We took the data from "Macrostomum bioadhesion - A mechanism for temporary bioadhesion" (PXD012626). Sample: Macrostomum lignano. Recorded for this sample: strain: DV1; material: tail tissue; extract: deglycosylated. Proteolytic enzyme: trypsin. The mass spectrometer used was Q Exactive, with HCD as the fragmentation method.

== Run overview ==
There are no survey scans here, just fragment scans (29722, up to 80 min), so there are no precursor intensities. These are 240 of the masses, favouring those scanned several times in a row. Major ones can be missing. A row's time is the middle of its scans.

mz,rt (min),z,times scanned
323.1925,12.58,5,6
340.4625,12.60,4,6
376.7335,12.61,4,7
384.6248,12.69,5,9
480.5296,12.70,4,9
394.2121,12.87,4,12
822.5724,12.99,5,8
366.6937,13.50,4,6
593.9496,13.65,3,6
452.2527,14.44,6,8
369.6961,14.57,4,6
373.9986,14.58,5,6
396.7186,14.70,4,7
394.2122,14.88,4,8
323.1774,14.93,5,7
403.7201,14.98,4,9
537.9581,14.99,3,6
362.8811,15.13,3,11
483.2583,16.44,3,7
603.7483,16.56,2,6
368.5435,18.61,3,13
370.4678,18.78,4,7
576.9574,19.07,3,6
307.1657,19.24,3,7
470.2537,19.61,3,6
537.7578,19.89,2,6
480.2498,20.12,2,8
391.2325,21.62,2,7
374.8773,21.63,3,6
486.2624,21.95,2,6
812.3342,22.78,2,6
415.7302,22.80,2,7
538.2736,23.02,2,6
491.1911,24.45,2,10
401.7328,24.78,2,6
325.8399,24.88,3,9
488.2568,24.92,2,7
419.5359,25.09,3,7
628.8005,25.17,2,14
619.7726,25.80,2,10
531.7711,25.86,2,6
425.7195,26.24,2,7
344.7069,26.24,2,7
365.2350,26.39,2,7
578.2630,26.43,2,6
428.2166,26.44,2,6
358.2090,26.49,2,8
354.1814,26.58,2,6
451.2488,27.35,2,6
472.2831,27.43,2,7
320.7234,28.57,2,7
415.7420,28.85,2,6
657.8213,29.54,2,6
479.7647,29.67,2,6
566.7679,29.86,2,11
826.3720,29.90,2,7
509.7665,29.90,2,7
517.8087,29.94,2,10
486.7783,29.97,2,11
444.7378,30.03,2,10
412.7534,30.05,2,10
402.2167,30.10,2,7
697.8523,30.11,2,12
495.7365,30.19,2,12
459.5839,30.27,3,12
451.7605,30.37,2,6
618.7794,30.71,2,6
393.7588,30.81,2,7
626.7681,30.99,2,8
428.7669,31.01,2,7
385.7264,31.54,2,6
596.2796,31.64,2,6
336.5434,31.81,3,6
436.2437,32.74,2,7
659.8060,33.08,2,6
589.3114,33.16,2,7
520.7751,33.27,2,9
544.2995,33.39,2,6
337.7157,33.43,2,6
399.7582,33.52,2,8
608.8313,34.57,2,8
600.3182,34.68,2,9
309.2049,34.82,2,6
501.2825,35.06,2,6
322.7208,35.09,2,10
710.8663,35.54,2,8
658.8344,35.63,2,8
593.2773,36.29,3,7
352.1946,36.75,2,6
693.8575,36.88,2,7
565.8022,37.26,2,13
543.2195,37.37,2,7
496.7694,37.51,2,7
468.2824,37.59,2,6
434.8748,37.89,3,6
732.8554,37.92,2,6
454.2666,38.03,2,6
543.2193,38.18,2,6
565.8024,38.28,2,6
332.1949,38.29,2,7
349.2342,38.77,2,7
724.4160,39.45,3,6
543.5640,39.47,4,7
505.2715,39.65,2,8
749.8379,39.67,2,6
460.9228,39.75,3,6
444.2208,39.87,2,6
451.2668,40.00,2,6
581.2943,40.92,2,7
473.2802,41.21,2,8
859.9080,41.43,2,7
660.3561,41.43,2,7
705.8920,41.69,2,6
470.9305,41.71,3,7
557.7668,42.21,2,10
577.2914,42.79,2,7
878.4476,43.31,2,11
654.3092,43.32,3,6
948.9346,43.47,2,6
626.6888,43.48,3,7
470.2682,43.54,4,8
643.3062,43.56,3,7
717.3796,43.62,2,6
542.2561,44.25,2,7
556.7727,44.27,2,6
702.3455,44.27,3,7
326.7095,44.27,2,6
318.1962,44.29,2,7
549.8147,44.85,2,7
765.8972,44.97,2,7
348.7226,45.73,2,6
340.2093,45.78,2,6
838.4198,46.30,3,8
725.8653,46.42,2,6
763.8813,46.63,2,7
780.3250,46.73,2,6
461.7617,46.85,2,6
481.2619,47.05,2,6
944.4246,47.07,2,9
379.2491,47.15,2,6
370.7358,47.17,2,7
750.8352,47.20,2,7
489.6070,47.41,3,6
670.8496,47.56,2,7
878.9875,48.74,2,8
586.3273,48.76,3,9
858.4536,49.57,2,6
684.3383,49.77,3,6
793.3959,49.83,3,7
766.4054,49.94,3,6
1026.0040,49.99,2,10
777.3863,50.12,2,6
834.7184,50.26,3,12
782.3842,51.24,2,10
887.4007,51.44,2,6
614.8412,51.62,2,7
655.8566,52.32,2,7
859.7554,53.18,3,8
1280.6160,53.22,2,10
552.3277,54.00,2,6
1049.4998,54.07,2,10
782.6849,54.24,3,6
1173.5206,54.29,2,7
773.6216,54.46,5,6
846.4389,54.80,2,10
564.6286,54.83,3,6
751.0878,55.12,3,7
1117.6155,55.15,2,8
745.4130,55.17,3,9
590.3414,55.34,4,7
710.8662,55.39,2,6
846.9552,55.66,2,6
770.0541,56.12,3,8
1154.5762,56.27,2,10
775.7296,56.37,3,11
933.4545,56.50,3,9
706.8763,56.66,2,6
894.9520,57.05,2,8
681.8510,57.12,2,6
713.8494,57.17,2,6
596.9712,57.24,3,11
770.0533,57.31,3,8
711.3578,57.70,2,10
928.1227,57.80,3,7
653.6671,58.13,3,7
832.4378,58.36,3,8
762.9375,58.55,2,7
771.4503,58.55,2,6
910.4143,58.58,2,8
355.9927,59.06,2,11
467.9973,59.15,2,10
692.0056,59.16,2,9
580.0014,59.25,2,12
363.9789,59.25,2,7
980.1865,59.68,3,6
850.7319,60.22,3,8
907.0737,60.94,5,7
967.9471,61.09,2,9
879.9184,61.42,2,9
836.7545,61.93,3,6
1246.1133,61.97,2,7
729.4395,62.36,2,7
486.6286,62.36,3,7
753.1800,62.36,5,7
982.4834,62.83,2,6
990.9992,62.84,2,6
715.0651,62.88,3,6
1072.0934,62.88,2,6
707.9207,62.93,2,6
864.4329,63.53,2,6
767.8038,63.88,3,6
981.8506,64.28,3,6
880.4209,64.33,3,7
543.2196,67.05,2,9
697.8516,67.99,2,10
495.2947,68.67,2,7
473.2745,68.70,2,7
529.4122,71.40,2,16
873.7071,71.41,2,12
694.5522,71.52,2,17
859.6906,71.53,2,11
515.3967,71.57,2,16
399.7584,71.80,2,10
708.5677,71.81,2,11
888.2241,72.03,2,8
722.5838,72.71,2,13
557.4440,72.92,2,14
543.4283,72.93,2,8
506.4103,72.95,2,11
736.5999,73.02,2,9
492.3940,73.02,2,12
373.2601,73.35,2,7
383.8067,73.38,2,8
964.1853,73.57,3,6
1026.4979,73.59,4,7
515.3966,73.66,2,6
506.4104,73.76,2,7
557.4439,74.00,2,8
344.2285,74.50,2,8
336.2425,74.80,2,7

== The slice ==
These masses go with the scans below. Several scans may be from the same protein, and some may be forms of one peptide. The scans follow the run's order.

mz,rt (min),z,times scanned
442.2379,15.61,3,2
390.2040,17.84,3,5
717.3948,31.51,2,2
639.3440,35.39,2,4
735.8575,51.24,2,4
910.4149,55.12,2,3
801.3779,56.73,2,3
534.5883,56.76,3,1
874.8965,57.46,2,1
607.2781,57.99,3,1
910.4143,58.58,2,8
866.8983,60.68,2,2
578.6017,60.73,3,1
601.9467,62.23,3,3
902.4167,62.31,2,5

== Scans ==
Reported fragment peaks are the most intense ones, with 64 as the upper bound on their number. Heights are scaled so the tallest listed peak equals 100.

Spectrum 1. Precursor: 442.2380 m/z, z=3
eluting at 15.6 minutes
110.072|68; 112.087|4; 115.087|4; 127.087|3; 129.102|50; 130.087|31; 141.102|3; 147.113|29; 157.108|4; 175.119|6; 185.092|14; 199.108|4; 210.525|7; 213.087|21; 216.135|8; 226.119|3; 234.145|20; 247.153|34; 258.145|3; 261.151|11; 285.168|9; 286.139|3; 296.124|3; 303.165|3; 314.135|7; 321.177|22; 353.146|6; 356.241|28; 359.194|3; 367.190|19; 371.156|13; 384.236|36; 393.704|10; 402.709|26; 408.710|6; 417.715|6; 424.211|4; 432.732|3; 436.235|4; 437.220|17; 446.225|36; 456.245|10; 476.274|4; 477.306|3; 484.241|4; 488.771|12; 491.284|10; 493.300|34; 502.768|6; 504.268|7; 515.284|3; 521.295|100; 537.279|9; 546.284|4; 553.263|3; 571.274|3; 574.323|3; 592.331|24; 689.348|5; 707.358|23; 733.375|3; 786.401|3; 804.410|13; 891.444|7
Candidate sequences:
- RQVHPDTGISSK (confidence 99%)
Protein: Histone H2B (A0A1I8IDS8)
Peak identities:
110.072|68 [Imm-H]; 112.087|4 [Imm-R-NH3]; 115.087|4 [none]; 127.087|3 [none]; 129.102|50 [y1-H2O]; 130.087|31 [y1-NH3]; 141.102|3 [none]; 147.113|29 [y1]; 157.108|4 [none]; 175.119|6 [none]; 185.092|14 [internal-PD-CO]; 199.108|4 [none]; 210.525|7 [none]; 213.087|21 [internal-PD]; 216.135|8 [y2-H2O]; 226.119|3 [none]; 234.145|20 [y2]; 247.153|34 [none]; 258.145|3 [internal-GIS]; 261.151|11 [b4^2]; 285.168|9 [b2]; 286.139|3 [none]; 296.124|3 [internal-PDT-H2O]; 303.165|3 [y3-H2O]; 314.135|7 [internal-PDT]; 321.177|22 [y3]; 353.146|6 [none]; 356.241|28 [a3]; 359.194|3 [internal-TGIS]; 367.190|19 [b6^2]; 371.156|13 [internal-PDTG]; 384.236|36 [b3]; 393.704|10 [y8-H2O^2]; 402.709|26 [y8^2]; 408.710|6 [b7-H2O^2]; 417.715|6 [b7^2]; 424.211|4 [none]; 432.732|3 [none]; 436.235|4 [p-H2O^3]; 437.220|17 [b8-H2O^2]; 446.225|36 [b8^2]; 456.245|10 [none]; 476.274|4 [none]; 477.306|3 [none]; 484.241|4 [internal-PDTGI]; 488.771|12 [none]; 491.284|10 [y5]; 493.300|34 [a4]; 502.768|6 [b9^2]; 504.268|7 [b4-NH3]; 515.284|3 [none]; 521.295|100 [b4]; 537.279|9 [b10-H2O^2]; 546.284|4 [b10^2]; 553.263|3 [none]; 571.274|3 [internal-PDTGIS]; 574.323|3 [y6-H2O]; 592.331|24 [y6]; 689.348|5 [y7-H2O]; 707.358|23 [y7]; 733.375|3 [b6]; 786.401|3 [y8-H2O]; 804.410|13 [y8]; 891.444|7 [b8]

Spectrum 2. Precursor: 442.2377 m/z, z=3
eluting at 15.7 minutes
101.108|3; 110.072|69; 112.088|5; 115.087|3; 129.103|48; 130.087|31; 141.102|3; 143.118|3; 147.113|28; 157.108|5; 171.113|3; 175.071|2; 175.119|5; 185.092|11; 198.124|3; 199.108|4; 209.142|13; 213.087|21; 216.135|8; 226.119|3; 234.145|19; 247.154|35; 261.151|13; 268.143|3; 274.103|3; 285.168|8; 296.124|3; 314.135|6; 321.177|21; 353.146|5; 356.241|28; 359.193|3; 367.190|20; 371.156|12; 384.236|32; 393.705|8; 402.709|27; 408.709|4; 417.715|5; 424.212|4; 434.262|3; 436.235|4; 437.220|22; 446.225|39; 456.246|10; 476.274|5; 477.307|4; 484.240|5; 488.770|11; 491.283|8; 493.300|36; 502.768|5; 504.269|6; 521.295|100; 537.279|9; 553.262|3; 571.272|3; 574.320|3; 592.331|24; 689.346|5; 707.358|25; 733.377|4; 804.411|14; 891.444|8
Same precursor as scan 1 and at about the same time. Recurring here: scan 1's y1, y2, y3, y5, y6, y7, y8 and y8^2.
Candidate sequences:
- RQVHPDTGISSK (confidence 99%)
Protein: Histone H2B (A0A1I8IDS8)
Peak identities:
101.108|3 [Imm-K]; 110.072|69 [Imm-H]; 112.088|5 [Imm-R-NH3]; 115.087|3 [none]; 129.103|48 [y1-H2O]; 130.087|31 [y1-NH3]; 141.102|3 [none]; 143.118|3 [internal-GI-CO]; 147.113|28 [y1]; 157.108|5 [none]; 171.113|3 [internal-GI]; 175.071|2 [internal-SS]; 175.119|5 [none]; 185.092|11 [internal-PD-CO]; 198.124|3 [none]; 199.108|4 [none]; 209.142|13 [none]; 213.087|21 [internal-PD]; 216.135|8 [y2-H2O]; 226.119|3 [none]; 234.145|19 [y2]; 247.154|35 [none]; 261.151|13 [b4^2]; 268.143|3 [b2-NH3]; 274.103|3 [internal-DTG]; 285.168|8 [b2]; 296.124|3 [internal-PDT-H2O]; 314.135|6 [internal-PDT]; 321.177|21 [y3]; 353.146|5 [none]; 356.241|28 [a3]; 359.193|3 [internal-TGIS]; 367.190|20 [b6^2]; 371.156|12 [internal-PDTG]; 384.236|32 [b3]; 393.705|8 [y8-H2O^2]; 402.709|27 [y8^2]; 408.709|4 [b7-H2O^2]; 417.715|5 [b7^2]; 424.212|4 [none]; 434.262|3 [y4]; 436.235|4 [p-H2O^3]; 437.220|22 [b8-H2O^2]; 446.225|39 [b8^2]; 456.246|10 [none]; 476.274|5 [none]; 477.307|4 [none]; 484.240|5 [internal-PDTGI]; 488.770|11 [none]; 491.283|8 [y5]; 493.300|36 [a4]; 502.768|5 [b9^2]; 504.269|6 [b4-NH3]; 521.295|100 [b4]; 537.279|9 [b10-H2O^2]; 553.262|3 [none]; 571.272|3 [internal-PDTGIS]; 574.320|3 [y6-H2O]; 592.331|24 [y6]; 689.346|5 [y7-H2O]; 707.358|25 [y7]; 733.377|4 [b6]; 804.411|14 [y8]; 891.444|8 [b8]

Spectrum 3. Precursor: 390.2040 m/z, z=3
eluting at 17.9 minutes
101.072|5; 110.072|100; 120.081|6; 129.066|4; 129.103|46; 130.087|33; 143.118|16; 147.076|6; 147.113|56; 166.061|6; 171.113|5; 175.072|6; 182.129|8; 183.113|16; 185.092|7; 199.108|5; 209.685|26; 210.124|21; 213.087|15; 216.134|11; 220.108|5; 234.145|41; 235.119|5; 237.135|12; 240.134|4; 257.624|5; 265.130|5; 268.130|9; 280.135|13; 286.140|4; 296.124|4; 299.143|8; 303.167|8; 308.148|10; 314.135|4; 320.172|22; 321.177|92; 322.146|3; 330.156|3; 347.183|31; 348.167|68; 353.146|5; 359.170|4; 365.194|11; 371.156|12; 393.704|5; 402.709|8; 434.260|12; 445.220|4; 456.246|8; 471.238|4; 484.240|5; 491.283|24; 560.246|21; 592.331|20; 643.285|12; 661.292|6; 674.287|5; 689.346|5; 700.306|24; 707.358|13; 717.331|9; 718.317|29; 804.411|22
Relative to scan 2, this peptide measures about 156.10 Da lighter. The peaks in common include that scan's y2, y3, y4, y5, y6, y7, y8 and y8^2. Shifted by that mass: that scan's b4 to 365.194 (b3 here).
Candidate sequences:
- QVHPDTGISSK (confidence 99%)
Protein: Histone H2B (A0A1I8IDS8)
Peak identities:
101.072|5 [a1]; 110.072|100 [Imm-H]; 120.081|6 [none]; 129.066|4 [none]; 129.103|46 [y1-H2O]; 130.087|33 [y1-NH3]; 143.118|16 [internal-GI-CO]; 147.076|6 [internal-SS-CO]; 147.113|56 [y1]; 166.061|6 [none]; 171.113|5 [internal-GI]; 175.072|6 [internal-SS]; 182.129|8 [none]; 183.113|16 [none]; 185.092|7 [internal-PD-CO]; 199.108|5 [none]; 209.685|26 [none]; 210.124|21 [b2-H2O]; 213.087|15 [internal-PD]; 216.134|11 [y2-H2O]; 220.108|5 [none]; 234.145|41 [y2]; 235.119|5 [internal-HP]; 237.135|12 [internal-VH]; 240.134|4 [none]; 257.624|5 [none]; 265.130|5 [none]; 268.130|9 [none]; 280.135|13 [b5-H2O^2]; 286.140|4 [none]; 296.124|4 [internal-PDT-H2O]; 299.143|8 [none]; 303.167|8 [y3-H2O]; 308.148|10 [none]; 314.135|4 [internal-PDT]; 320.172|22 [none]; 321.177|92 [y3]; 322.146|3 [none]; 330.156|3 [none]; 347.183|31 [b3-H2O]; 348.167|68 [b3-NH3]; 353.146|5 [none]; 359.170|4 [b7-H2O^2]; 365.194|11 [b3]; 371.156|12 [internal-PDTG]; 393.704|5 [y8-H2O^2]; 402.709|8 [y8^2]; 434.260|12 [y4]; 445.220|4 [b4-NH3]; 456.246|8 [none]; 471.238|4 [y9^2]; 484.240|5 [internal-PDTGI]; 491.283|24 [y5]; 560.246|21 [b5-NH3]; 592.331|20 [y6]; 643.285|12 [none]; 661.292|6 [b6-NH3]; 674.287|5 [none]; 689.346|5 [y7-H2O]; 700.306|24 [none]; 707.358|13 [y7]; 717.331|9 [b7-H2O]; 718.317|29 [b7-NH3]; 804.411|22 [y8]

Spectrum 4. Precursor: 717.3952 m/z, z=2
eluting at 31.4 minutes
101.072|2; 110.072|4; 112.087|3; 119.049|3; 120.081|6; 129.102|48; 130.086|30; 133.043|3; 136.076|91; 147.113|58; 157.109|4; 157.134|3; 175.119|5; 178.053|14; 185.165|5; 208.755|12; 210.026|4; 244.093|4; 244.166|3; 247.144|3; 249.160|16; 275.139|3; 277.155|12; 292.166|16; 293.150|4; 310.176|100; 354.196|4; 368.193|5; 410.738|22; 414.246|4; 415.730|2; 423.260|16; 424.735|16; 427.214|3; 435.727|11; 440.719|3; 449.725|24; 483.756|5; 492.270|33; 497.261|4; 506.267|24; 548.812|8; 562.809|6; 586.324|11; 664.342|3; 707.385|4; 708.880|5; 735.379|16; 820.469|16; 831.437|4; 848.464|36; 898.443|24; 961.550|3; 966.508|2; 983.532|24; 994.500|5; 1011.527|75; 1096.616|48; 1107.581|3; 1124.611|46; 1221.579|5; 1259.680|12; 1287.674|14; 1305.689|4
Candidate sequences:
- RKESYAIYIYK (confidence 99%)
Protein: Histone H2B (A0A1I8IDS8)
Peak identities:
101.072|2 [none]; 110.072|4 [none]; 112.087|3 [Imm-R-NH3]; 119.049|3 [none]; 120.081|6 [none]; 129.102|48 [y1-H2O]; 130.086|30 [y1-NH3]; 133.043|3 [none]; 136.076|91 [Imm-Y]; 147.113|58 [y1]; 157.109|4 [none]; 157.134|3 [none]; 175.119|5 [none]; 178.053|14 [none]; 185.165|5 [none]; 208.755|12 [none]; 210.026|4 [none]; 244.093|4 [none]; 244.166|3 [none]; 247.144|3 [none]; 249.160|16 [internal-IY-CO]; 275.139|3 [none]; 277.155|12 [internal-IY]; 292.166|16 [y2-H2O]; 293.150|4 [y2-NH3]; 310.176|100 [y2]; 354.196|4 [none]; 368.193|5 [b6^2]; 410.738|22 [none]; 414.246|4 [b3]; 415.730|2 [b7-H2O^2]; 423.260|16 [y3]; 424.735|16 [b7^2]; 427.214|3 [none]; 435.727|11 [none]; 440.719|3 [none]; 449.725|24 [none]; 483.756|5 [none]; 492.270|33 [none]; 497.261|4 [b8-H2O^2]; 506.267|24 [b8^2]; 548.812|8 [none]; 562.809|6 [b9^2]; 586.324|11 [y4]; 664.342|3 [b5]; 707.385|4 [a6]; 708.880|5 [p-NH3^2]; 735.379|16 [b6]; 820.469|16 [a7]; 831.437|4 [b7-NH3]; 848.464|36 [b7]; 898.443|24 [none]; 961.550|3 [none]; 966.508|2 [none]; 983.532|24 [a8]; 994.500|5 [b8-NH3]; 1011.527|75 [b8]; 1096.616|48 [a9]; 1107.581|3 [b9-NH3]; 1124.611|46 [b9]; 1221.579|5 [none]; 1259.680|12 [a10]; 1287.674|14 [b10]; 1305.689|4 [none]

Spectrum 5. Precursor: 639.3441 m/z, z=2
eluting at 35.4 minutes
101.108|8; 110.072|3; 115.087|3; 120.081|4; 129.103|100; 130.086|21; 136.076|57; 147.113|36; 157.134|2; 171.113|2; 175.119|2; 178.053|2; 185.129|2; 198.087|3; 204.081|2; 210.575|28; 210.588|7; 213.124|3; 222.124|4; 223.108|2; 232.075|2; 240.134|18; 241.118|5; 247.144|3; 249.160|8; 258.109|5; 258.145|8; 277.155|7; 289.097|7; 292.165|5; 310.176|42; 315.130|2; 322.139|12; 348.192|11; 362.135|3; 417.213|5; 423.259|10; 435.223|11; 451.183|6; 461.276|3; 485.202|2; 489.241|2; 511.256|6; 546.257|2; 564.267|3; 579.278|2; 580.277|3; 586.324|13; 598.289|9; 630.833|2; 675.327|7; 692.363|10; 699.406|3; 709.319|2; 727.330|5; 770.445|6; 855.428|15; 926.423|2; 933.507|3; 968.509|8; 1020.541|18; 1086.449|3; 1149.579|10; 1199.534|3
Compared with scan 4, the neutral mass is about 156.10 Da lighter. Shared peaks include scan 4's y1, y2, y3 and y4. Moved by the same mass: that scan's b3 to 258.145 (b2 here), b6 to 579.278 (b5 here), b7 to 692.363 (b6 here), b8 to 855.428 (b7 here), b9 to 968.509 (b8 here).
Candidate sequences:
- KESYAIYIYK (confidence 99%)
Protein: Histone H2B (A0A1I8IDS8)
Peak identities:
101.108|8 [a1]; 110.072|3 [none]; 115.087|3 [none]; 120.081|4 [none]; 129.103|100 [y1-H2O]; 130.086|21 [y1-NH3]; 136.076|57 [Imm-Y]; 147.113|36 [y1]; 157.134|2 [internal-AI-CO]; 171.113|2 [none]; 175.119|2 [none]; 178.053|2 [none]; 185.129|2 [internal-AI]; 198.087|3 [none]; 204.081|2 [none]; 210.575|28 [none]; 210.588|7 [none]; 213.124|3 [none]; 222.124|4 [none]; 223.108|2 [none]; 232.075|2 [none]; 240.134|18 [b2-H2O]; 241.118|5 [b2-NH3]; 247.144|3 [none]; 249.160|8 [internal-IY-CO]; 258.109|5 [none]; 258.145|8 [b2]; 277.155|7 [internal-IY]; 289.097|7 [none]; 292.165|5 [y2-H2O]; 310.176|42 [y2]; 315.130|2 [none]; 322.139|12 [internal-SYA]; 348.192|11 [internal-YAI]; 362.135|3 [none]; 417.213|5 [none]; 423.259|10 [y3]; 435.223|11 [internal-SYAI]; 451.183|6 [internal-ESYA]; 461.276|3 [internal-AIYI]; 485.202|2 [none]; 489.241|2 [none]; 511.256|6 [internal-YAIY]; 546.257|2 [none]; 564.267|3 [none]; 579.278|2 [b5]; 580.277|3 [none]; 586.324|13 [y4]; 598.289|9 [none]; 630.833|2 [p-NH3^2]; 675.327|7 [none]; 692.363|10 [b6]; 699.406|3 [y5]; 709.319|2 [none]; 727.330|5 [none]; 770.445|6 [y6]; 855.428|15 [b7]; 926.423|2 [none]; 933.507|3 [y7]; 968.509|8 [b8]; 1020.541|18 [y8]; 1086.449|3 [none]; 1149.579|10 [y9]; 1199.534|3 [none]

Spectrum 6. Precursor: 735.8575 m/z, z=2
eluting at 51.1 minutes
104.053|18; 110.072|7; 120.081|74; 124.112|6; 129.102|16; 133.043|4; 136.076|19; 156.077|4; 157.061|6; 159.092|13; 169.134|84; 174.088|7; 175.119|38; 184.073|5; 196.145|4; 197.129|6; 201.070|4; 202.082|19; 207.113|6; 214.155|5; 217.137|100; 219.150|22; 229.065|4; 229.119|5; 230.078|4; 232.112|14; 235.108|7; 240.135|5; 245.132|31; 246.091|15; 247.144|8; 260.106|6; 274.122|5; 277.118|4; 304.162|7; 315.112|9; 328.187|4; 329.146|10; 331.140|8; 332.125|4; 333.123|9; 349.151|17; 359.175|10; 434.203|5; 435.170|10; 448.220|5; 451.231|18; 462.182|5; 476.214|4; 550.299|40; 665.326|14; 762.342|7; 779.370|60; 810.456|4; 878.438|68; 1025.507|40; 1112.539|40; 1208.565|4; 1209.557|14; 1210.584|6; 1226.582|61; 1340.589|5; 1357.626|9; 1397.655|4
Candidate sequences:
- IMNSFVNDVFER (confidence 99%)
Protein: Histone H2B (A0A1I8IDS8)
Peak identities:
104.053|18 [Imm-M]; 110.072|7 [none]; 120.081|74 [Imm-F]; 124.112|6 [none]; 129.102|16 [none]; 133.043|4 [none]; 136.076|19 [none]; 156.077|4 [none]; 157.061|6 [none]; 159.092|13 [none]; 169.134|84 [none]; 174.088|7 [internal-NS-CO]; 175.119|38 [y1]; 184.073|5 [internal-NS-H2O]; 196.145|4 [none]; 197.129|6 [none]; 201.070|4 [none]; 202.082|19 [internal-NS]; 207.113|6 [internal-SF-CO]; 214.155|5 [none]; 217.137|100 [a2]; 219.150|22 [internal-FV-CO]; 229.065|4 [none]; 229.119|5 [none]; 230.078|4 [internal-ND]; 232.112|14 [none]; 235.108|7 [internal-SF]; 240.135|5 [none]; 245.132|31 [b2]; 246.091|15 [internal-MN]; 247.144|8 [internal-FV]; 260.106|6 [none]; 274.122|5 [none]; 277.118|4 [internal-FE]; 304.162|7 [y2]; 315.112|9 [internal-MNS-H2O]; 328.187|4 [none]; 329.146|10 [internal-VND]; 331.140|8 [internal-NSF-H2O]; 332.125|4 [none]; 333.123|9 [internal-MNS]; 349.151|17 [internal-NSF]; 359.175|10 [b3]; 434.203|5 [y3-NH3]; 435.170|10 [none]; 448.220|5 [internal-NSFV]; 451.231|18 [y3]; 462.182|5 [none]; 476.214|4 [internal-FVND]; 550.299|40 [y4]; 665.326|14 [y5]; 762.342|7 [y6-NH3]; 779.370|60 [y6]; 810.456|4 [none]; 878.438|68 [y7]; 1025.507|40 [y8]; 1112.539|40 [y9]; 1208.565|4 [y10-H2O]; 1209.557|14 [y10-NH3]; 1210.584|6 [none]; 1226.582|61 [y10]; 1340.589|5 [y11-NH3]; 1357.626|9 [y11]; 1397.655|4 [none]

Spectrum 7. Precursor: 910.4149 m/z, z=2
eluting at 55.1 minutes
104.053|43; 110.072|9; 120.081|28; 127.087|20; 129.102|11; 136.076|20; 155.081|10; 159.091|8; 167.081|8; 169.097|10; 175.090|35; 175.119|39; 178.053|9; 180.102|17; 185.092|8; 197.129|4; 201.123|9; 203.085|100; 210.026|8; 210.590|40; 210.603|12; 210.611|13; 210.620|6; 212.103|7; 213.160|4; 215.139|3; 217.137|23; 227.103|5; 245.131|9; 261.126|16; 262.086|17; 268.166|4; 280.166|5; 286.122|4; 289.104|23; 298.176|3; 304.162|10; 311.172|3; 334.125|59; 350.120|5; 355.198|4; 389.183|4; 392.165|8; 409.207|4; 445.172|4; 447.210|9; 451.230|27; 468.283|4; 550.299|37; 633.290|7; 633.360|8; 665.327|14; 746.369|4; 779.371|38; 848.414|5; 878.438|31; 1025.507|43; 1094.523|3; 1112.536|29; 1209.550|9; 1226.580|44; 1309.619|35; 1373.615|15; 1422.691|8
Compared with scan 6, the neutral mass is about 349.11 Da heavier. Recurring here: that scan's y3, y4, y5, y6, y7, y8, y9 and y10.
Candidate sequences:
- AMMIM[Oxidation]NSFVNDVFER (confidence 99%)
Protein: Histone H2B (A0A1I8IDS8)
Peak identities:
104.053|43 [Imm-M]; 110.072|9 [none]; 120.081|28 [Imm-F]; 127.087|20 [none]; 129.102|11 [none]; 136.076|20 [none]; 155.081|10 [none]; 159.091|8 [none]; 167.081|8 [none]; 169.097|10 [none]; 175.090|35 [a2]; 175.119|39 [y1]; 178.053|9 [none]; 180.102|17 [none]; 185.092|8 [none]; 197.129|4 [none]; 201.123|9 [none]; 203.085|100 [b2]; 210.026|8 [none]; 210.590|40 [none]; 210.603|12 [none]; 210.611|13 [none]; 210.620|6 [none]; 212.103|7 [none]; 213.160|4 [none]; 215.139|3 [none]; 217.137|23 [internal-MI-CO]; 227.103|5 [none]; 245.131|9 [internal-MI]; 261.126|16 [internal-IM[Oxidation]]; 262.086|17 [internal-M[Oxidation]N]; 268.166|4 [none]; 280.166|5 [none]; 286.122|4 [none]; 289.104|23 [none]; 298.176|3 [none]; 304.162|10 [y2]; 311.172|3 [none]; 334.125|59 [b3]; 350.120|5 [none]; 355.198|4 [none]; 389.183|4 [none]; 392.165|8 [internal-MIM[Oxidation]]; 409.207|4 [none]; 445.172|4 [none]; 447.210|9 [b4]; 451.230|27 [y3]; 468.283|4 [none]; 550.299|37 [y4]; 633.290|7 [none]; 633.360|8 [none]; 665.327|14 [y5]; 746.369|4 [none]; 779.371|38 [y6]; 848.414|5 [none]; 878.438|31 [y7]; 1025.507|43 [y8]; 1094.523|3 [y9-H2O]; 1112.536|29 [y9]; 1209.550|9 [y10-NH3]; 1226.580|44 [y10]; 1309.619|35 [y11-CH4SO]; 1373.615|15 [y11]; 1422.691|8 [none]

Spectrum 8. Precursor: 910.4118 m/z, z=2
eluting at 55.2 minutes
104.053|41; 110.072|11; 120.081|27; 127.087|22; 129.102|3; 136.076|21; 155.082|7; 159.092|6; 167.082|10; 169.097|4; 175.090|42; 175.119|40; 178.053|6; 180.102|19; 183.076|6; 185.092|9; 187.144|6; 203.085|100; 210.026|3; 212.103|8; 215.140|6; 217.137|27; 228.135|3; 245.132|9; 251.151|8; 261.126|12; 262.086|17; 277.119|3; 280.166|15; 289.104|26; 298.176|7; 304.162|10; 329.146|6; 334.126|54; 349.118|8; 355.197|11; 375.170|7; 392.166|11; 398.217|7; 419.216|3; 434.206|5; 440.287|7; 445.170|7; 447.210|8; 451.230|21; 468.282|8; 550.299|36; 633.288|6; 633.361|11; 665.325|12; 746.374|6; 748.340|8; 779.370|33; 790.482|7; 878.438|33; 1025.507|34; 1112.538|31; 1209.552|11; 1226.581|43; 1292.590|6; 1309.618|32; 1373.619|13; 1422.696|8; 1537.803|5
Same precursor as scan 7 and at about the same time. Shared peaks include that scan's y4, y5, y6, y7, y8, y9, y10 and y11.
Candidate sequences:
- AMMIM[Oxidation]NSFVNDVFER (confidence 99%)
Protein: Histone H2B (A0A1I8IDS8)
Peak identities:
104.053|41 [Imm-M]; 110.072|11 [none]; 120.081|27 [Imm-F]; 127.087|22 [none]; 129.102|3 [none]; 136.076|21 [none]; 155.082|7 [none]; 159.092|6 [none]; 167.082|10 [none]; 169.097|4 [none]; 175.090|42 [a2]; 175.119|40 [y1]; 178.053|6 [none]; 180.102|19 [none]; 183.076|6 [none]; 185.092|9 [none]; 187.144|6 [none]; 203.085|100 [b2]; 210.026|3 [none]; 212.103|8 [none]; 215.140|6 [none]; 217.137|27 [internal-MI-CO]; 228.135|3 [none]; 245.132|9 [internal-MI]; 251.151|8 [none]; 261.126|12 [internal-IM[Oxidation]]; 262.086|17 [internal-M[Oxidation]N]; 277.119|3 [internal-FE]; 280.166|15 [none]; 289.104|26 [none]; 298.176|7 [none]; 304.162|10 [y2]; 329.146|6 [internal-VND]; 334.126|54 [b3]; 349.118|8 [internal-M[Oxidation]NS]; 355.197|11 [none]; 375.170|7 [internal-IM[Oxidation]N]; 392.166|11 [internal-MIM[Oxidation]]; 398.217|7 [none]; 419.216|3 [a4]; 434.206|5 [y3-NH3]; 440.287|7 [none]; 445.170|7 [none]; 447.210|8 [b4]; 451.230|21 [y3]; 468.282|8 [none]; 550.299|36 [y4]; 633.288|6 [none]; 633.361|11 [none]; 665.325|12 [y5]; 746.374|6 [none]; 748.340|8 [none]; 779.370|33 [y6]; 790.482|7 [none]; 878.438|33 [y7]; 1025.507|34 [y8]; 1112.538|31 [y9]; 1209.552|11 [y10-NH3]; 1226.581|43 [y10]; 1292.590|6 [none]; 1309.618|32 [y11-CH4SO]; 1373.619|13 [y11]; 1422.696|8 [y12-CH4SO]; 1537.803|5 [none]

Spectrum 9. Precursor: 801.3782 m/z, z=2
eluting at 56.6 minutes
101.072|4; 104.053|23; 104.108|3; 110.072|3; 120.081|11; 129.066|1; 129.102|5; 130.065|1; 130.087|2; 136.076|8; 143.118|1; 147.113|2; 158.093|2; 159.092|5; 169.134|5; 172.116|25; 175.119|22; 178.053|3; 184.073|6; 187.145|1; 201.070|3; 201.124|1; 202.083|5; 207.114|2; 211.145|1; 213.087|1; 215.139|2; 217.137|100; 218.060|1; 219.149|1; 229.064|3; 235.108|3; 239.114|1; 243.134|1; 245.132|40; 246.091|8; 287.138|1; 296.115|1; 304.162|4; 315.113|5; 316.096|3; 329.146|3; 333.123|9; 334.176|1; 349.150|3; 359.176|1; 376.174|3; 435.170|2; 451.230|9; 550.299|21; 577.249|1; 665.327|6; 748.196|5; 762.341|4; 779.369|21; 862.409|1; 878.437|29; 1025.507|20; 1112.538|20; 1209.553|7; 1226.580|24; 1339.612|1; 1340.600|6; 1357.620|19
Against scan 6, the neutral mass is about 131.04 Da heavier. Recurring here: scan 6's y4, y5, y6, y7, y8, y9, y10 and y11. Shifted by that mass: scan 6's b2 to 376.174 (b3 here).
Candidate sequences:
- MIMNSFVNDVFER (confidence 99%)
Protein: Histone H2B (A0A1I8IDS8)
Peak identities:
101.072|4 [none]; 104.053|23 [Imm-M]; 104.108|3 [none]; 110.072|3 [none]; 120.081|11 [Imm-F]; 129.066|1 [none]; 129.102|5 [none]; 130.065|1 [none]; 130.087|2 [none]; 136.076|8 [none]; 143.118|1 [none]; 147.113|2 [none]; 158.093|2 [y1-NH3]; 159.092|5 [none]; 169.134|5 [none]; 172.116|25 [none]; 175.119|22 [y1]; 178.053|3 [none]; 184.073|6 [internal-NS-H2O]; 187.145|1 [none]; 201.070|3 [none]; 201.124|1 [none]; 202.083|5 [internal-NS]; 207.114|2 [internal-SF-CO]; 211.145|1 [none]; 213.087|1 [none]; 215.139|2 [none]; 217.137|100 [a2]; 218.060|1 [none]; 219.149|1 [none]; 229.064|3 [none]; 235.108|3 [internal-SF]; 239.114|1 [none]; 243.134|1 [none]; 245.132|40 [b2]; 246.091|8 [internal-MN]; 287.138|1 [y2-NH3]; 296.115|1 [none]; 304.162|4 [y2]; 315.113|5 [internal-MNS-H2O]; 316.096|3 [none]; 329.146|3 [internal-VND]; 333.123|9 [internal-MNS]; 334.176|1 [internal-SFV]; 349.150|3 [internal-NSF]; 359.176|1 [internal-IMN]; 376.174|3 [b3]; 435.170|2 [none]; 451.230|9 [y3]; 550.299|21 [y4]; 577.249|1 [b5]; 665.327|6 [y5]; 748.196|5 [none]; 762.341|4 [y6-NH3]; 779.369|21 [y6]; 862.409|1 [none]; 878.437|29 [y7]; 1025.507|20 [y8]; 1112.538|20 [y9]; 1209.553|7 [y10-NH3]; 1226.580|24 [y10]; 1339.612|1 [y11-H2O]; 1340.600|6 [y11-NH3]; 1357.620|19 [y11]

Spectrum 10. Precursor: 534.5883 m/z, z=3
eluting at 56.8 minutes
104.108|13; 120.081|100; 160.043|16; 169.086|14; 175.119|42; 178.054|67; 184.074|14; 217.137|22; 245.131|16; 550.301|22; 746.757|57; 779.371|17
The same neutral mass as scan 9, in a different charge state and at about the same time. The peaks in common include scan 9's b2, y1, y4 and y6.
Candidate sequences:
- MIMNSFVNDVFER (confidence 90%)
Protein: Histone H2B (A0A1I8IDS8)
Peak identities:
104.108|13 [none]; 120.081|100 [Imm-F]; 160.043|16 [none]; 169.086|14 [none]; 175.119|42 [y1]; 178.054|67 [none]; 184.074|14 [none]; 217.137|22 [a2]; 245.131|16 [b2]; 550.301|22 [y4]; 746.757|57 [none]; 779.371|17 [y6]

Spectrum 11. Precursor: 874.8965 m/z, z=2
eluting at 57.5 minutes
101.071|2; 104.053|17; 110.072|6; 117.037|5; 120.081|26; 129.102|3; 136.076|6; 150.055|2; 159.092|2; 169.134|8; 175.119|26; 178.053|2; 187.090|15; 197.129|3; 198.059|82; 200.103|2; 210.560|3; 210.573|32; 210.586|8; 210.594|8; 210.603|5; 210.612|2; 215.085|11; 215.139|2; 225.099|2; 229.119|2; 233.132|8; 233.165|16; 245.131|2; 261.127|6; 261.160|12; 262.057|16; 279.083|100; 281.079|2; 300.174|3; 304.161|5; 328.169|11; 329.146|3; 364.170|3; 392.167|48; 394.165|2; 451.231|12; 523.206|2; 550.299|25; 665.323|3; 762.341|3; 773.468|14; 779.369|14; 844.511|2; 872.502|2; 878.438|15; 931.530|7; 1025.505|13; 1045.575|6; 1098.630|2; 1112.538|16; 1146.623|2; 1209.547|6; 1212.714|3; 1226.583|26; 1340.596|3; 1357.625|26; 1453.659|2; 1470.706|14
Compared with scan 8, this peptide measures about 71.03 Da lighter. The peaks in common include that scan's y3, y4, y5, y6, y7, y8, y9 and y10.
Candidate sequences:
- MM[Oxidation]IMNSFVNDVFER (confidence 80%)
- M[Oxidation]MIMNSFVNDVFER (confidence 20%)
The site of the modification is ambiguous.
Protein: Histone H2B (A0A1I8IDS8)
Peak identities for the leading candidate:
101.071|2 [none]; 104.053|17 [Imm-M]; 110.072|6 [none]; 117.037|5 [none]; 120.081|26 [Imm-F]; 129.102|3 [none]; 136.076|6 [none]; 150.055|2 [none]; 159.092|2 [none]; 169.134|8 [none]; 175.119|26 [y1]; 178.053|2 [none]; 187.090|15 [none]; 197.129|3 [none]; 198.059|82 [none]; 200.103|2 [none]; 210.560|3 [none]; 210.573|32 [none]; 210.586|8 [none]; 210.594|8 [none]; 210.603|5 [none]; 210.612|2 [none]; 215.085|11 [b2-CH4SO]; 215.139|2 [none]; 225.099|2 [none]; 229.119|2 [none]; 233.132|8 [internal-M[Oxidation]I-CO]; 233.165|16 [none]; 245.131|2 [internal-IM]; 261.127|6 [internal-M[Oxidation]I]; 261.160|12 [none]; 262.057|16 [none]; 279.083|100 [b2]; 281.079|2 [none]; 300.174|3 [none]; 304.161|5 [y2]; 328.169|11 [b3-CH4SO]; 329.146|3 [internal-VND]; 364.170|3 [a3]; 392.167|48 [b3]; 394.165|2 [none]; 451.231|12 [y3]; 523.206|2 [b4]; 550.299|25 [y4]; 665.323|3 [y5]; 762.341|3 [y6-NH3]; 773.468|14 [none]; 779.369|14 [y6]; 844.511|2 [none]; 872.502|2 [none]; 878.438|15 [y7]; 931.530|7 [none]; 1025.505|13 [y8]; 1045.575|6 [none]; 1098.630|2 [none]; 1112.538|16 [y9]; 1146.623|2 [none]; 1209.547|6 [y10-NH3]; 1212.714|3 [none]; 1226.583|26 [y10]; 1340.596|3 [y11-NH3]; 1357.625|26 [y11]; 1453.659|2 [none]; 1470.706|14 [y12]
Likely also present: FLLDDTNSAPIQIFR/2 at m/z 875.46, with b2 = 261.160, y6 = 773.468, y7 = 844.511, y9 = 1045.575, y10 = 1146.623

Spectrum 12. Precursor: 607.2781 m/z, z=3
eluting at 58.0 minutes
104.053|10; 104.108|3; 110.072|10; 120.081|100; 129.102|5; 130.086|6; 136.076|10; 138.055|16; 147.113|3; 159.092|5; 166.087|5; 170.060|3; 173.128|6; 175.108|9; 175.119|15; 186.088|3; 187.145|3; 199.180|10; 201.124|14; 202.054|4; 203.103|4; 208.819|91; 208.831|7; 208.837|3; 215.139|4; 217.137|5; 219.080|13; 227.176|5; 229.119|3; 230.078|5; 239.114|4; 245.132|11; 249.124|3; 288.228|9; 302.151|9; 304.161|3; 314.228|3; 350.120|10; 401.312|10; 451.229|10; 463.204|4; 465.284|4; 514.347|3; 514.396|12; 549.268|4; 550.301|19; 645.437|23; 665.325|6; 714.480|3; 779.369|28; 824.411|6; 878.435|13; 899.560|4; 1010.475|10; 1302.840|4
Same neutral mass as scan 7, in a different charge state, but 3 min later. A modification may sit on another residue here, which would move the fragments between the two sites. Shared peaks include that scan's y1, y2, y3, y4, y5, y6 and y7.
Candidate sequences:
- AM[Oxidation]MIMNSFVNDVFER (confidence 98%)
Protein: Histone H2B (A0A1I8IDS8)
Peak identities:
104.053|10 [Imm-M]; 104.108|3 [none]; 110.072|10 [none]; 120.081|100 [Imm-F]; 129.102|5 [none]; 130.086|6 [none]; 136.076|10 [none]; 138.055|16 [none]; 147.113|3 [none]; 159.092|5 [none]; 166.087|5 [none]; 170.060|3 [none]; 173.128|6 [none]; 175.108|9 [none]; 175.119|15 [y1]; 186.088|3 [none]; 187.145|3 [none]; 199.180|10 [none]; 201.124|14 [none]; 202.054|4 [none]; 203.103|4 [none]; 208.819|91 [none]; 208.831|7 [none]; 208.837|3 [none]; 215.139|4 [none]; 217.137|5 [none]; 219.080|13 [b2]; 227.176|5 [none]; 229.119|3 [none]; 230.078|5 [none]; 239.114|4 [none]; 245.132|11 [none]; 249.124|3 [none]; 288.228|9 [none]; 302.151|9 [none]; 304.161|3 [y2]; 314.228|3 [none]; 350.120|10 [b3]; 401.312|10 [none]; 451.229|10 [y3]; 463.204|4 [b4]; 465.284|4 [none]; 514.347|3 [none]; 514.396|12 [none]; 549.268|4 [none]; 550.301|19 [y4]; 645.437|23 [none]; 665.325|6 [y5]; 714.480|3 [none]; 779.369|28 [y6]; 824.411|6 [none]; 878.435|13 [y7]; 899.560|4 [none]; 1010.475|10 [none]; 1302.840|4 [none]

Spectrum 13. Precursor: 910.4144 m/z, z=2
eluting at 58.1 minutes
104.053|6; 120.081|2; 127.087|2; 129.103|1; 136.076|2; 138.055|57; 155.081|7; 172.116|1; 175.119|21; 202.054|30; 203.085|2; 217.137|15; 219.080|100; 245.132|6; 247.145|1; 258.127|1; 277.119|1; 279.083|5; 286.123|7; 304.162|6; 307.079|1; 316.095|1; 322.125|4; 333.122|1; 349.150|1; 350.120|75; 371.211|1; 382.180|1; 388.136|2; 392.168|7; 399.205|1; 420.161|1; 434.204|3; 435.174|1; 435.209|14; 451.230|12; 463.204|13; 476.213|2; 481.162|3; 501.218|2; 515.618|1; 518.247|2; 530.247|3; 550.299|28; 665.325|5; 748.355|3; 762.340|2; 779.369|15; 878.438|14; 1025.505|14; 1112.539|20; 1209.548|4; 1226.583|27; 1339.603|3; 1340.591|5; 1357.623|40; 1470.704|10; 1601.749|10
Same precursor as scan 7, but 3 min later. A modification may sit on another residue here, which would move the fragments between the two sites. Recurring here: scan 7's y3, y4, y5, y6, y7, y8, y9 and y10.
Candidate sequences:
- AM[Oxidation]MIMNSFVNDVFER (confidence 99%)
Protein: Histone H2B (A0A1I8IDS8)
Peak identities:
104.053|6 [Imm-M]; 120.081|2 [Imm-F]; 127.087|2 [none]; 129.103|1 [none]; 136.076|2 [none]; 138.055|57 [none]; 155.081|7 [b2-CH4SO]; 172.116|1 [none]; 175.119|21 [y1]; 202.054|30 [none]; 203.085|2 [none]; 217.137|15 [internal-MI-CO]; 219.080|100 [b2]; 245.132|6 [internal-MI]; 247.145|1 [internal-FV]; 258.127|1 [none]; 277.119|1 [internal-FE]; 279.083|5 [internal-M[Oxidation]M]; 286.123|7 [b3-CH4SO]; 304.162|6 [y2]; 307.079|1 [none]; 316.095|1 [none]; 322.125|4 [a3]; 333.122|1 [internal-MNS]; 349.150|1 [internal-NSF]; 350.120|75 [b3]; 371.211|1 [none]; 382.180|1 [none]; 388.136|2 [none]; 392.168|7 [internal-M[Oxidation]MI]; 399.205|1 [b4-CH4SO]; 420.161|1 [none]; 434.204|3 [y3-NH3]; 435.174|1 [none]; 435.209|14 [a4]; 451.230|12 [y3]; 463.204|13 [b4]; 476.213|2 [internal-FVND]; 481.162|3 [none]; 501.218|2 [none]; 515.618|1 [none]; 518.247|2 [none]; 530.247|3 [b5-CH4SO]; 550.299|28 [y4]; 665.325|5 [y5]; 748.355|3 [none]; 762.340|2 [y6-NH3]; 779.369|15 [y6]; 878.438|14 [y7]; 1025.505|14 [y8]; 1112.539|20 [y9]; 1209.548|4 [y10-NH3]; 1226.583|27 [y10]; 1339.603|3 [y11-H2O]; 1340.591|5 [y11-NH3]; 1357.623|40 [y11]; 1470.704|10 [y12]; 1601.749|10 [y13]

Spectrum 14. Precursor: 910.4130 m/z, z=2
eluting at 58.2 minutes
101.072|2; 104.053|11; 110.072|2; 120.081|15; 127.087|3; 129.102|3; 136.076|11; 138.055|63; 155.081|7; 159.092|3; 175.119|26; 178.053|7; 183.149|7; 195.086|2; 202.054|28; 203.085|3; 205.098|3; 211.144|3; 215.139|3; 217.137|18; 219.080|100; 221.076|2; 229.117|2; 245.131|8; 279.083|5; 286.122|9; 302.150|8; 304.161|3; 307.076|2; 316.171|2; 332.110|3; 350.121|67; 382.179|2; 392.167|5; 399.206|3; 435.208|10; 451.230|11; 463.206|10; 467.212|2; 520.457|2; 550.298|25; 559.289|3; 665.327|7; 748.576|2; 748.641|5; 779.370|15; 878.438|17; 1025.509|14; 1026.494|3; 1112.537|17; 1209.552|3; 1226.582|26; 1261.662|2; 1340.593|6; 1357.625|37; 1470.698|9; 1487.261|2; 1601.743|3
The same neutral mass as scan 12, at another charge and at about the same time. The peaks in common include that scan's b4, y1, y2, y3, y4, y5, y6 and y7.
Candidate sequences:
- AM[Oxidation]MIMNSFVNDVFER (confidence 99%)
Protein: Histone H2B (A0A1I8IDS8)
Peak identities:
101.072|2 [none]; 104.053|11 [Imm-M]; 110.072|2 [none]; 120.081|15 [Imm-F]; 127.087|3 [none]; 129.102|3 [none]; 136.076|11 [none]; 138.055|63 [none]; 155.081|7 [b2-CH4SO]; 159.092|3 [none]; 175.119|26 [y1]; 178.053|7 [none]; 183.149|7 [none]; 195.086|2 [none]; 202.054|28 [none]; 203.085|3 [none]; 205.098|3 [none]; 211.144|3 [none]; 215.139|3 [none]; 217.137|18 [internal-MI-CO]; 219.080|100 [b2]; 221.076|2 [none]; 229.117|2 [none]; 245.131|8 [internal-MI]; 279.083|5 [internal-M[Oxidation]M]; 286.122|9 [b3-CH4SO]; 302.150|8 [none]; 304.161|3 [y2]; 307.076|2 [none]; 316.171|2 [none]; 332.110|3 [b3-H2O]; 350.121|67 [b3]; 382.179|2 [none]; 392.167|5 [internal-M[Oxidation]MI]; 399.206|3 [b4-CH4SO]; 435.208|10 [a4]; 451.230|11 [y3]; 463.206|10 [b4]; 467.212|2 [none]; 520.457|2 [none]; 550.298|25 [y4]; 559.289|3 [none]; 665.327|7 [y5]; 748.576|2 [none]; 748.641|5 [none]; 779.370|15 [y6]; 878.438|17 [y7]; 1025.509|14 [y8]; 1026.494|3 [none]; 1112.537|17 [y9]; 1209.552|3 [y10-NH3]; 1226.582|26 [y10]; 1261.662|2 [none]; 1340.593|6 [y11-NH3]; 1357.625|37 [y11]; 1470.698|9 [y12]; 1487.261|2 [none]; 1601.743|3 [y13]

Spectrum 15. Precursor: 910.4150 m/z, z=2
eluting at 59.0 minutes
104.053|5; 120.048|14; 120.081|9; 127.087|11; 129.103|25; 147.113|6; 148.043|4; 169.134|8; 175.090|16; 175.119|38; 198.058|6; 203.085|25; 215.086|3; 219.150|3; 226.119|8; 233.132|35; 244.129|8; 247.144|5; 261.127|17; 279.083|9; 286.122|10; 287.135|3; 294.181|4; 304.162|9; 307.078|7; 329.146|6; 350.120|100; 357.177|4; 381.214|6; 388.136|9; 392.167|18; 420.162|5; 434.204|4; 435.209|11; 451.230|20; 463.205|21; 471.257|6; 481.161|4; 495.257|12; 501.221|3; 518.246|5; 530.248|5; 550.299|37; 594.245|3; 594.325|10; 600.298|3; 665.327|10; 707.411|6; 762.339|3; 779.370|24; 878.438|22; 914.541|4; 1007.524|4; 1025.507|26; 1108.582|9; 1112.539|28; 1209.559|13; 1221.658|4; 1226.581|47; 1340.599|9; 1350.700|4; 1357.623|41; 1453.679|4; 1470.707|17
The same precursor as scan 7, but 4 min later. A modification may sit on another residue here, which would move the fragments between the two sites. Shared peaks include that scan's y3, y4, y5, y6, y7, y8, y9 and y10.
Candidate sequences:
- AMM[Oxidation]IMNSFVNDVFER (confidence 98%)
Protein: Histone H2B (A0A1I8IDS8)
Peak identities:
104.053|5 [Imm-M]; 120.048|14 [none]; 120.081|9 [Imm-F]; 127.087|11 [none]; 129.103|25 [none]; 147.113|6 [none]; 148.043|4 [none]; 169.134|8 [none]; 175.090|16 [a2]; 175.119|38 [y1]; 198.058|6 [none]; 203.085|25 [b2]; 215.086|3 [none]; 219.150|3 [internal-FV-CO]; 226.119|8 [none]; 233.132|35 [internal-M[Oxidation]I-CO]; 244.129|8 [none]; 247.144|5 [internal-FV]; 261.127|17 [internal-M[Oxidation]I]; 279.083|9 [internal-MM[Oxidation]]; 286.122|10 [b3-CH4SO]; 287.135|3 [y2-NH3]; 294.181|4 [none]; 304.162|9 [y2]; 307.078|7 [none]; 329.146|6 [internal-VND]; 350.120|100 [b3]; 357.177|4 [none]; 381.214|6 [none]; 388.136|9 [none]; 392.167|18 [internal-MM[Oxidation]I]; 420.162|5 [none]; 434.204|4 [y3-NH3]; 435.209|11 [a4]; 451.230|20 [y3]; 463.205|21 [b4]; 471.257|6 [none]; 481.161|4 [none]; 495.257|12 [none]; 501.221|3 [none]; 518.246|5 [none]; 530.248|5 [b5-CH4SO]; 550.299|37 [y4]; 594.245|3 [b5]; 594.325|10 [none]; 600.298|3 [none]; 665.327|10 [y5]; 707.411|6 [none]; 762.339|3 [y6-NH3]; 779.370|24 [y6]; 878.438|22 [y7]; 914.541|4 [none]; 1007.524|4 [none]; 1025.507|26 [y8]; 1108.582|9 [none]; 1112.539|28 [y9]; 1209.559|13 [y10-NH3]; 1221.658|4 [none]; 1226.581|47 [y10]; 1340.599|9 [y11-NH3]; 1350.700|4 [none]; 1357.623|41 [y11]; 1453.679|4 [y12-NH3]; 1470.707|17 [y12]
Likely also present: IDKNELTNWIVNSFK/2 at m/z 910.98, with y1 = 147.113, y2 = 294.181, y3 = 381.214, b4 = 471.257, y4 = 495.257, y5 = 594.325, b5 = 600.298, y6 = 707.411, y9 = 1108.582, y10 = 1221.658, y11 = 1350.700

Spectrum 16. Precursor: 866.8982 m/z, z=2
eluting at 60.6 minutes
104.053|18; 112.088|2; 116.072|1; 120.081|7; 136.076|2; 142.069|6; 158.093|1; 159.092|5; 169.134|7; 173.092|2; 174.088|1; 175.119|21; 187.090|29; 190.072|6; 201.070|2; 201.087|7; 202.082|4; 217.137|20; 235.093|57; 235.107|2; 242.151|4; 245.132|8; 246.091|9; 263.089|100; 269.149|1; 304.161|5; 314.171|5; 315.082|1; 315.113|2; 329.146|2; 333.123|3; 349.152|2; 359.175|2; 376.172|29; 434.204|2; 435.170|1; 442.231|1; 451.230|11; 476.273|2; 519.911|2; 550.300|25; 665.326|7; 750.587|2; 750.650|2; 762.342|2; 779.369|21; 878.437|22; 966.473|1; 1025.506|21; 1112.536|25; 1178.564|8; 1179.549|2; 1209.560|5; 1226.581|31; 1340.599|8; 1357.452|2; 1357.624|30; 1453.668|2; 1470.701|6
Compared with scan 10, this peptide measures about 131.04 Da heavier. Shared peaks include that scan's y1, y4 and y6. Shifted by that mass: scan 10's b2 to 376.172 (b3 here).
Candidate sequences:
- MMIMNSFVNDVFER (confidence 99%)
Protein: Histone H2B (A0A1I8IDS8)
Peak identities:
104.053|18 [Imm-M]; 112.088|2 [Imm-R-NH3]; 116.072|1 [none]; 120.081|7 [Imm-F]; 136.076|2 [none]; 142.069|6 [none]; 158.093|1 [y1-NH3]; 159.092|5 [none]; 169.134|7 [none]; 173.092|2 [none]; 174.088|1 [internal-NS-CO]; 175.119|21 [y1]; 187.090|29 [none]; 190.072|6 [none]; 201.070|2 [none]; 201.087|7 [none]; 202.082|4 [internal-NS]; 217.137|20 [internal-MI-CO]; 235.093|57 [a2]; 235.107|2 [internal-SF]; 242.151|4 [none]; 245.132|8 [internal-MI]; 246.091|9 [internal-MN]; 263.089|100 [b2]; 269.149|1 [none]; 304.161|5 [y2]; 314.171|5 [none]; 315.082|1 [none]; 315.113|2 [internal-MNS-H2O]; 329.146|2 [internal-VND]; 333.123|3 [internal-MNS]; 349.152|2 [internal-NSF]; 359.175|2 [internal-IMN]; 376.172|29 [b3]; 434.204|2 [y3-NH3]; 435.170|1 [none]; 442.231|1 [none]; 451.230|11 [y3]; 476.273|2 [none]; 519.911|2 [none]; 550.300|25 [y4]; 665.326|7 [y5]; 750.587|2 [none]; 750.650|2 [none]; 762.342|2 [y6-NH3]; 779.369|21 [y6]; 878.437|22 [y7]; 966.473|1 [none]; 1025.506|21 [y8]; 1112.536|25 [y9]; 1178.564|8 [none]; 1179.549|2 [none]; 1209.560|5 [y10-NH3]; 1226.581|31 [y10]; 1340.599|8 [y11-NH3]; 1357.452|2 [none]; 1357.624|30 [y11]; 1453.668|2 [y12-NH3]; 1470.701|6 [y12]
Likely also present: AELAGLPDDFLDSLEK/2 at m/z 866.94, with b2 = 201.087, b3 = 314.171, b5 = 442.231, y4 = 476.273, y8 = 966.473, y10 = 1178.564

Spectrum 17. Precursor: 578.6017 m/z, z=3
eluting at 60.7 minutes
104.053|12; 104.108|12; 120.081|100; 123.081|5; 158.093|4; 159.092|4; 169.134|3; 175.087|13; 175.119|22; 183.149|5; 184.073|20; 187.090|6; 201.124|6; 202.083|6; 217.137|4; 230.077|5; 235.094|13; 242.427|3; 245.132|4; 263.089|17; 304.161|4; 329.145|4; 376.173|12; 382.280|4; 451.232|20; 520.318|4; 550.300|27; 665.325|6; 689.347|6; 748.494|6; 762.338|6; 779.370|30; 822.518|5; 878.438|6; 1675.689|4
Candidate sequences:
- MMIMNSFVNDVFER isolated at M+1 (confidence 99%)
Protein: Histone H2B (A0A1I8IDS8)
Peak identities:
104.053|12 [Imm-M]; 104.108|12 [none]; 120.081|100 [Imm-F]; 123.081|5 [none]; 158.093|4 [y1-NH3]; 159.092|4 [none]; 169.134|3 [none]; 175.087|13 [none]; 175.119|22 [y1]; 183.149|5 [none]; 184.073|20 [internal-NS-H2O]; 187.090|6 [none]; 201.124|6 [none]; 202.083|6 [internal-NS]; 217.137|4 [internal-MI-CO]; 230.077|5 [internal-ND]; 235.094|13 [a2]; 242.427|3 [none]; 245.132|4 [internal-MI]; 263.089|17 [b2]; 304.161|4 [y2]; 329.145|4 [internal-VND]; 376.173|12 [b3]; 382.280|4 [none]; 451.232|20 [y3]; 520.318|4 [none]; 550.300|27 [y4]; 665.325|6 [y5]; 689.347|6 [none]; 748.494|6 [none]; 762.338|6 [y6-NH3]; 779.370|30 [y6]; 822.518|5 [none]; 878.438|6 [y7]; 1675.689|4 [none]

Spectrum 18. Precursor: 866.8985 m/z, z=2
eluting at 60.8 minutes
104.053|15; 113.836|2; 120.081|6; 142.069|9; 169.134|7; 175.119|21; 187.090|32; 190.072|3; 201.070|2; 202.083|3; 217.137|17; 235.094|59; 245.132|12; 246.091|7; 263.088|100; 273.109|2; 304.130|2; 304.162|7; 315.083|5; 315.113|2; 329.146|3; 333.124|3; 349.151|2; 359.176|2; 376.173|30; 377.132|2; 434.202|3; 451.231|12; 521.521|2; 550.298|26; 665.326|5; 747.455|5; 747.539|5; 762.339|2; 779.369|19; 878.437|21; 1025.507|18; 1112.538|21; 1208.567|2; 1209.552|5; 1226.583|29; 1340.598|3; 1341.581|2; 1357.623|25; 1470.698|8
The same precursor as scan 16 and at about the same time. Recurring here: that scan's y5, y6, y7, y8, y9, y10, y11 and y12.
Candidate sequences:
- MMIMNSFVNDVFER (confidence 99%)
Protein: Histone H2B (A0A1I8IDS8)
Peak identities:
104.053|15 [Imm-M]; 113.836|2 [none]; 120.081|6 [Imm-F]; 142.069|9 [none]; 169.134|7 [none]; 175.119|21 [y1]; 187.090|32 [none]; 190.072|3 [none]; 201.070|2 [none]; 202.083|3 [internal-NS]; 217.137|17 [internal-MI-CO]; 235.094|59 [a2]; 245.132|12 [internal-MI]; 246.091|7 [internal-MN]; 263.088|100 [b2]; 273.109|2 [none]; 304.130|2 [none]; 304.162|7 [y2]; 315.083|5 [none]; 315.113|2 [internal-MNS-H2O]; 329.146|3 [internal-VND]; 333.124|3 [internal-MNS]; 349.151|2 [internal-NSF]; 359.176|2 [internal-IMN]; 376.173|30 [b3]; 377.132|2 [none]; 434.202|3 [y3-NH3]; 451.231|12 [y3]; 521.521|2 [none]; 550.298|26 [y4]; 665.326|5 [y5]; 747.455|5 [none]; 747.539|5 [none]; 762.339|2 [y6-NH3]; 779.369|19 [y6]; 878.437|21 [y7]; 1025.507|18 [y8]; 1112.538|21 [y9]; 1208.567|2 [y10-H2O]; 1209.552|5 [y10-NH3]; 1226.583|29 [y10]; 1340.598|3 [y11-NH3]; 1341.581|2 [none]; 1357.623|25 [y11]; 1470.698|8 [y12]

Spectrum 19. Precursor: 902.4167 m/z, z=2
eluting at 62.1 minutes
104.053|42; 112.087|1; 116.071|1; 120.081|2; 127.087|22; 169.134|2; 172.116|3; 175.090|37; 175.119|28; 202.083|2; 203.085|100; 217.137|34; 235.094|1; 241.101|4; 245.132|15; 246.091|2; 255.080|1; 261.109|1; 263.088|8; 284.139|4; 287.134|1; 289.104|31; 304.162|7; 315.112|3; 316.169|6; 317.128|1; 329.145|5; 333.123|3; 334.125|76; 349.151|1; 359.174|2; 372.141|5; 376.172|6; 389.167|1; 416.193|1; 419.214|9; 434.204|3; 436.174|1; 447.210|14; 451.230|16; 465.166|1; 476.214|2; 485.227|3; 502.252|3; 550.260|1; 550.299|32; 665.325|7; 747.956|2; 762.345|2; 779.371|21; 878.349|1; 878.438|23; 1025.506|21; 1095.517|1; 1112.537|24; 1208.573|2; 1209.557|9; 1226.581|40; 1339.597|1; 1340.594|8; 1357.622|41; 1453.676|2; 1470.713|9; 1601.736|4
Relative to scan 8, the neutral mass is about 15.99 Da lighter. The peaks in common include that scan's y3, y4, y5, y6, y7, y8, y9 and y10. Moved by the same mass: that scan's y11 to 1357.622.
Candidate sequences:
- AMMIMNSFVNDVFER (confidence 99%)
Protein: Histone H2B (A0A1I8IDS8)
Peak identities:
104.053|42 [Imm-M]; 112.087|1 [Imm-R-NH3]; 116.071|1 [none]; 120.081|2 [Imm-F]; 127.087|22 [none]; 169.134|2 [none]; 172.116|3 [none]; 175.090|37 [a2]; 175.119|28 [y1]; 202.083|2 [internal-NS]; 203.085|100 [b2]; 217.137|34 [internal-MI-CO]; 235.094|1 [internal-MM-CO]; 241.101|4 [none]; 245.132|15 [internal-MI]; 246.091|2 [internal-MN]; 255.080|1 [none]; 261.109|1 [none]; 263.088|8 [internal-MM]; 284.139|4 [none]; 287.134|1 [y2-NH3]; 289.104|31 [none]; 304.162|7 [y2]; 315.112|3 [internal-MNS-H2O]; 316.169|6 [none]; 317.128|1 [none]; 329.145|5 [internal-VND]; 333.123|3 [internal-MNS]; 334.125|76 [b3]; 349.151|1 [internal-NSF]; 359.174|2 [internal-IMN]; 372.141|5 [none]; 376.172|6 [internal-MMI]; 389.167|1 [none]; 416.193|1 [none]; 419.214|9 [a4]; 434.204|3 [y3-NH3]; 436.174|1 [none]; 447.210|14 [b4]; 451.230|16 [y3]; 465.166|1 [none]; 476.214|2 [internal-FVND]; 485.227|3 [none]; 502.252|3 [none]; 550.260|1 [none]; 550.299|32 [y4]; 665.325|7 [y5]; 747.956|2 [none]; 762.345|2 [y6-NH3]; 779.371|21 [y6]; 878.349|1 [none]; 878.438|23 [y7]; 1025.506|21 [y8]; 1095.517|1 [y9-NH3]; 1112.537|24 [y9]; 1208.573|2 [y10-H2O]; 1209.557|9 [y10-NH3]; 1226.581|40 [y10]; 1339.597|1 [none]; 1340.594|8 [y11-NH3]; 1357.622|41 [y11]; 1453.676|2 [y12-NH3]; 1470.713|9 [y12]; 1601.736|4 [y13]

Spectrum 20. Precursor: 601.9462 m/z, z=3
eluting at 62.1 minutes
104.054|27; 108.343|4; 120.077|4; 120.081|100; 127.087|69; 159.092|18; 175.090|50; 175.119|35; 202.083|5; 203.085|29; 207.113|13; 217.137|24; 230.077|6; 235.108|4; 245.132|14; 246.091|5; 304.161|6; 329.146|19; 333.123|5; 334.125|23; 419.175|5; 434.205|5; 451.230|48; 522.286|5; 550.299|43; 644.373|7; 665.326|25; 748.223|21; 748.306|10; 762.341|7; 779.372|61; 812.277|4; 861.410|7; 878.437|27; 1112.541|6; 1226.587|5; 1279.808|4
Same neutral mass as scan 19, at another charge and at about the same time. Recurring here: scan 19's y2, y3, y4, y5, y6, y7, y9 and y10.
Candidate sequences:
- AMMIMNSFVNDVFER (confidence 99%)
Protein: Histone H2B (A0A1I8IDS8)
Peak identities:
104.054|27 [Imm-M]; 108.343|4 [none]; 120.077|4 [none]; 120.081|100 [Imm-F]; 127.087|69 [none]; 159.092|18 [none]; 175.090|50 [a2]; 175.119|35 [y1]; 202.083|5 [internal-NS]; 203.085|29 [b2]; 207.113|13 [internal-SF-CO]; 217.137|24 [internal-MI-CO]; 230.077|6 [internal-ND]; 235.108|4 [internal-SF]; 245.132|14 [internal-MI]; 246.091|5 [internal-MN]; 304.161|6 [y2]; 329.146|19 [internal-VND]; 333.123|5 [internal-MNS]; 334.125|23 [b3]; 419.175|5 [none]; 434.205|5 [y3-NH3]; 451.230|48 [y3]; 522.286|5 [none]; 550.299|43 [y4]; 644.373|7 [none]; 665.326|25 [y5]; 748.223|21 [none]; 748.306|10 [none]; 762.341|7 [y6-NH3]; 779.372|61 [y6]; 812.277|4 [none]; 861.410|7 [y7-NH3]; 878.437|27 [y7]; 1112.541|6 [y9]; 1226.587|5 [y10]; 1279.808|4 [none]

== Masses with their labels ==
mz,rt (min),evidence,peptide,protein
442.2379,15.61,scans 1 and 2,RQVHPDTGISSK,Histone H2B (A0A1I8IDS8)
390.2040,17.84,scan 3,QVHPDTGISSK,Histone H2B (A0A1I8IDS8)
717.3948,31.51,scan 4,RKESYAIYIYK,Histone H2B (A0A1I8IDS8)
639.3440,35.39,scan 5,KESYAIYIYK,Histone H2B (A0A1I8IDS8)
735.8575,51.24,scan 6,IMNSFVNDVFER,Histone H2B (A0A1I8IDS8)
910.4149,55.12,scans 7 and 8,AMMIM[Oxidation]NSFVNDVFER,Histone H2B (A0A1I8IDS8)
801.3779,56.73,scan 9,MIMNSFVNDVFER,Histone H2B (A0A1I8IDS8)
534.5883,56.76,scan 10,MIMNSFVNDVFER,Histone H2B (A0A1I8IDS8)
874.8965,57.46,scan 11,MM[Oxidation]IMNSFVNDVFER (site uncertain),Histone H2B (A0A1I8IDS8)
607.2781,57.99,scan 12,AM[Oxidation]MIMNSFVNDVFER,Histone H2B (A0A1I8IDS8)
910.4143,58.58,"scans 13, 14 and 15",AM[Oxidation]MIMNSFVNDVFER,Histone H2B (A0A1I8IDS8)
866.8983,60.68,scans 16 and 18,MMIMNSFVNDVFER,Histone H2B (A0A1I8IDS8)
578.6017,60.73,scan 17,MMIMNSFVNDVFER isolated at M+1,Histone H2B (A0A1I8IDS8)
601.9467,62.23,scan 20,AMMIMNSFVNDVFER,Histone H2B (A0A1I8IDS8)
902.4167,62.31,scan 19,AMMIMNSFVNDVFER,Histone H2B (A0A1I8IDS8)

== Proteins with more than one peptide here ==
- Scans 1, 2, 3, 4, 5, 6, 7, 8, 9, 10, 11, 12, 13, 14, 15, 16, 17, 18, 19 and 20: 8 peptides of Histone H2B (A0A1I8IDS8). These scans cover residues 248-258 and 261-287 of its 565 residues.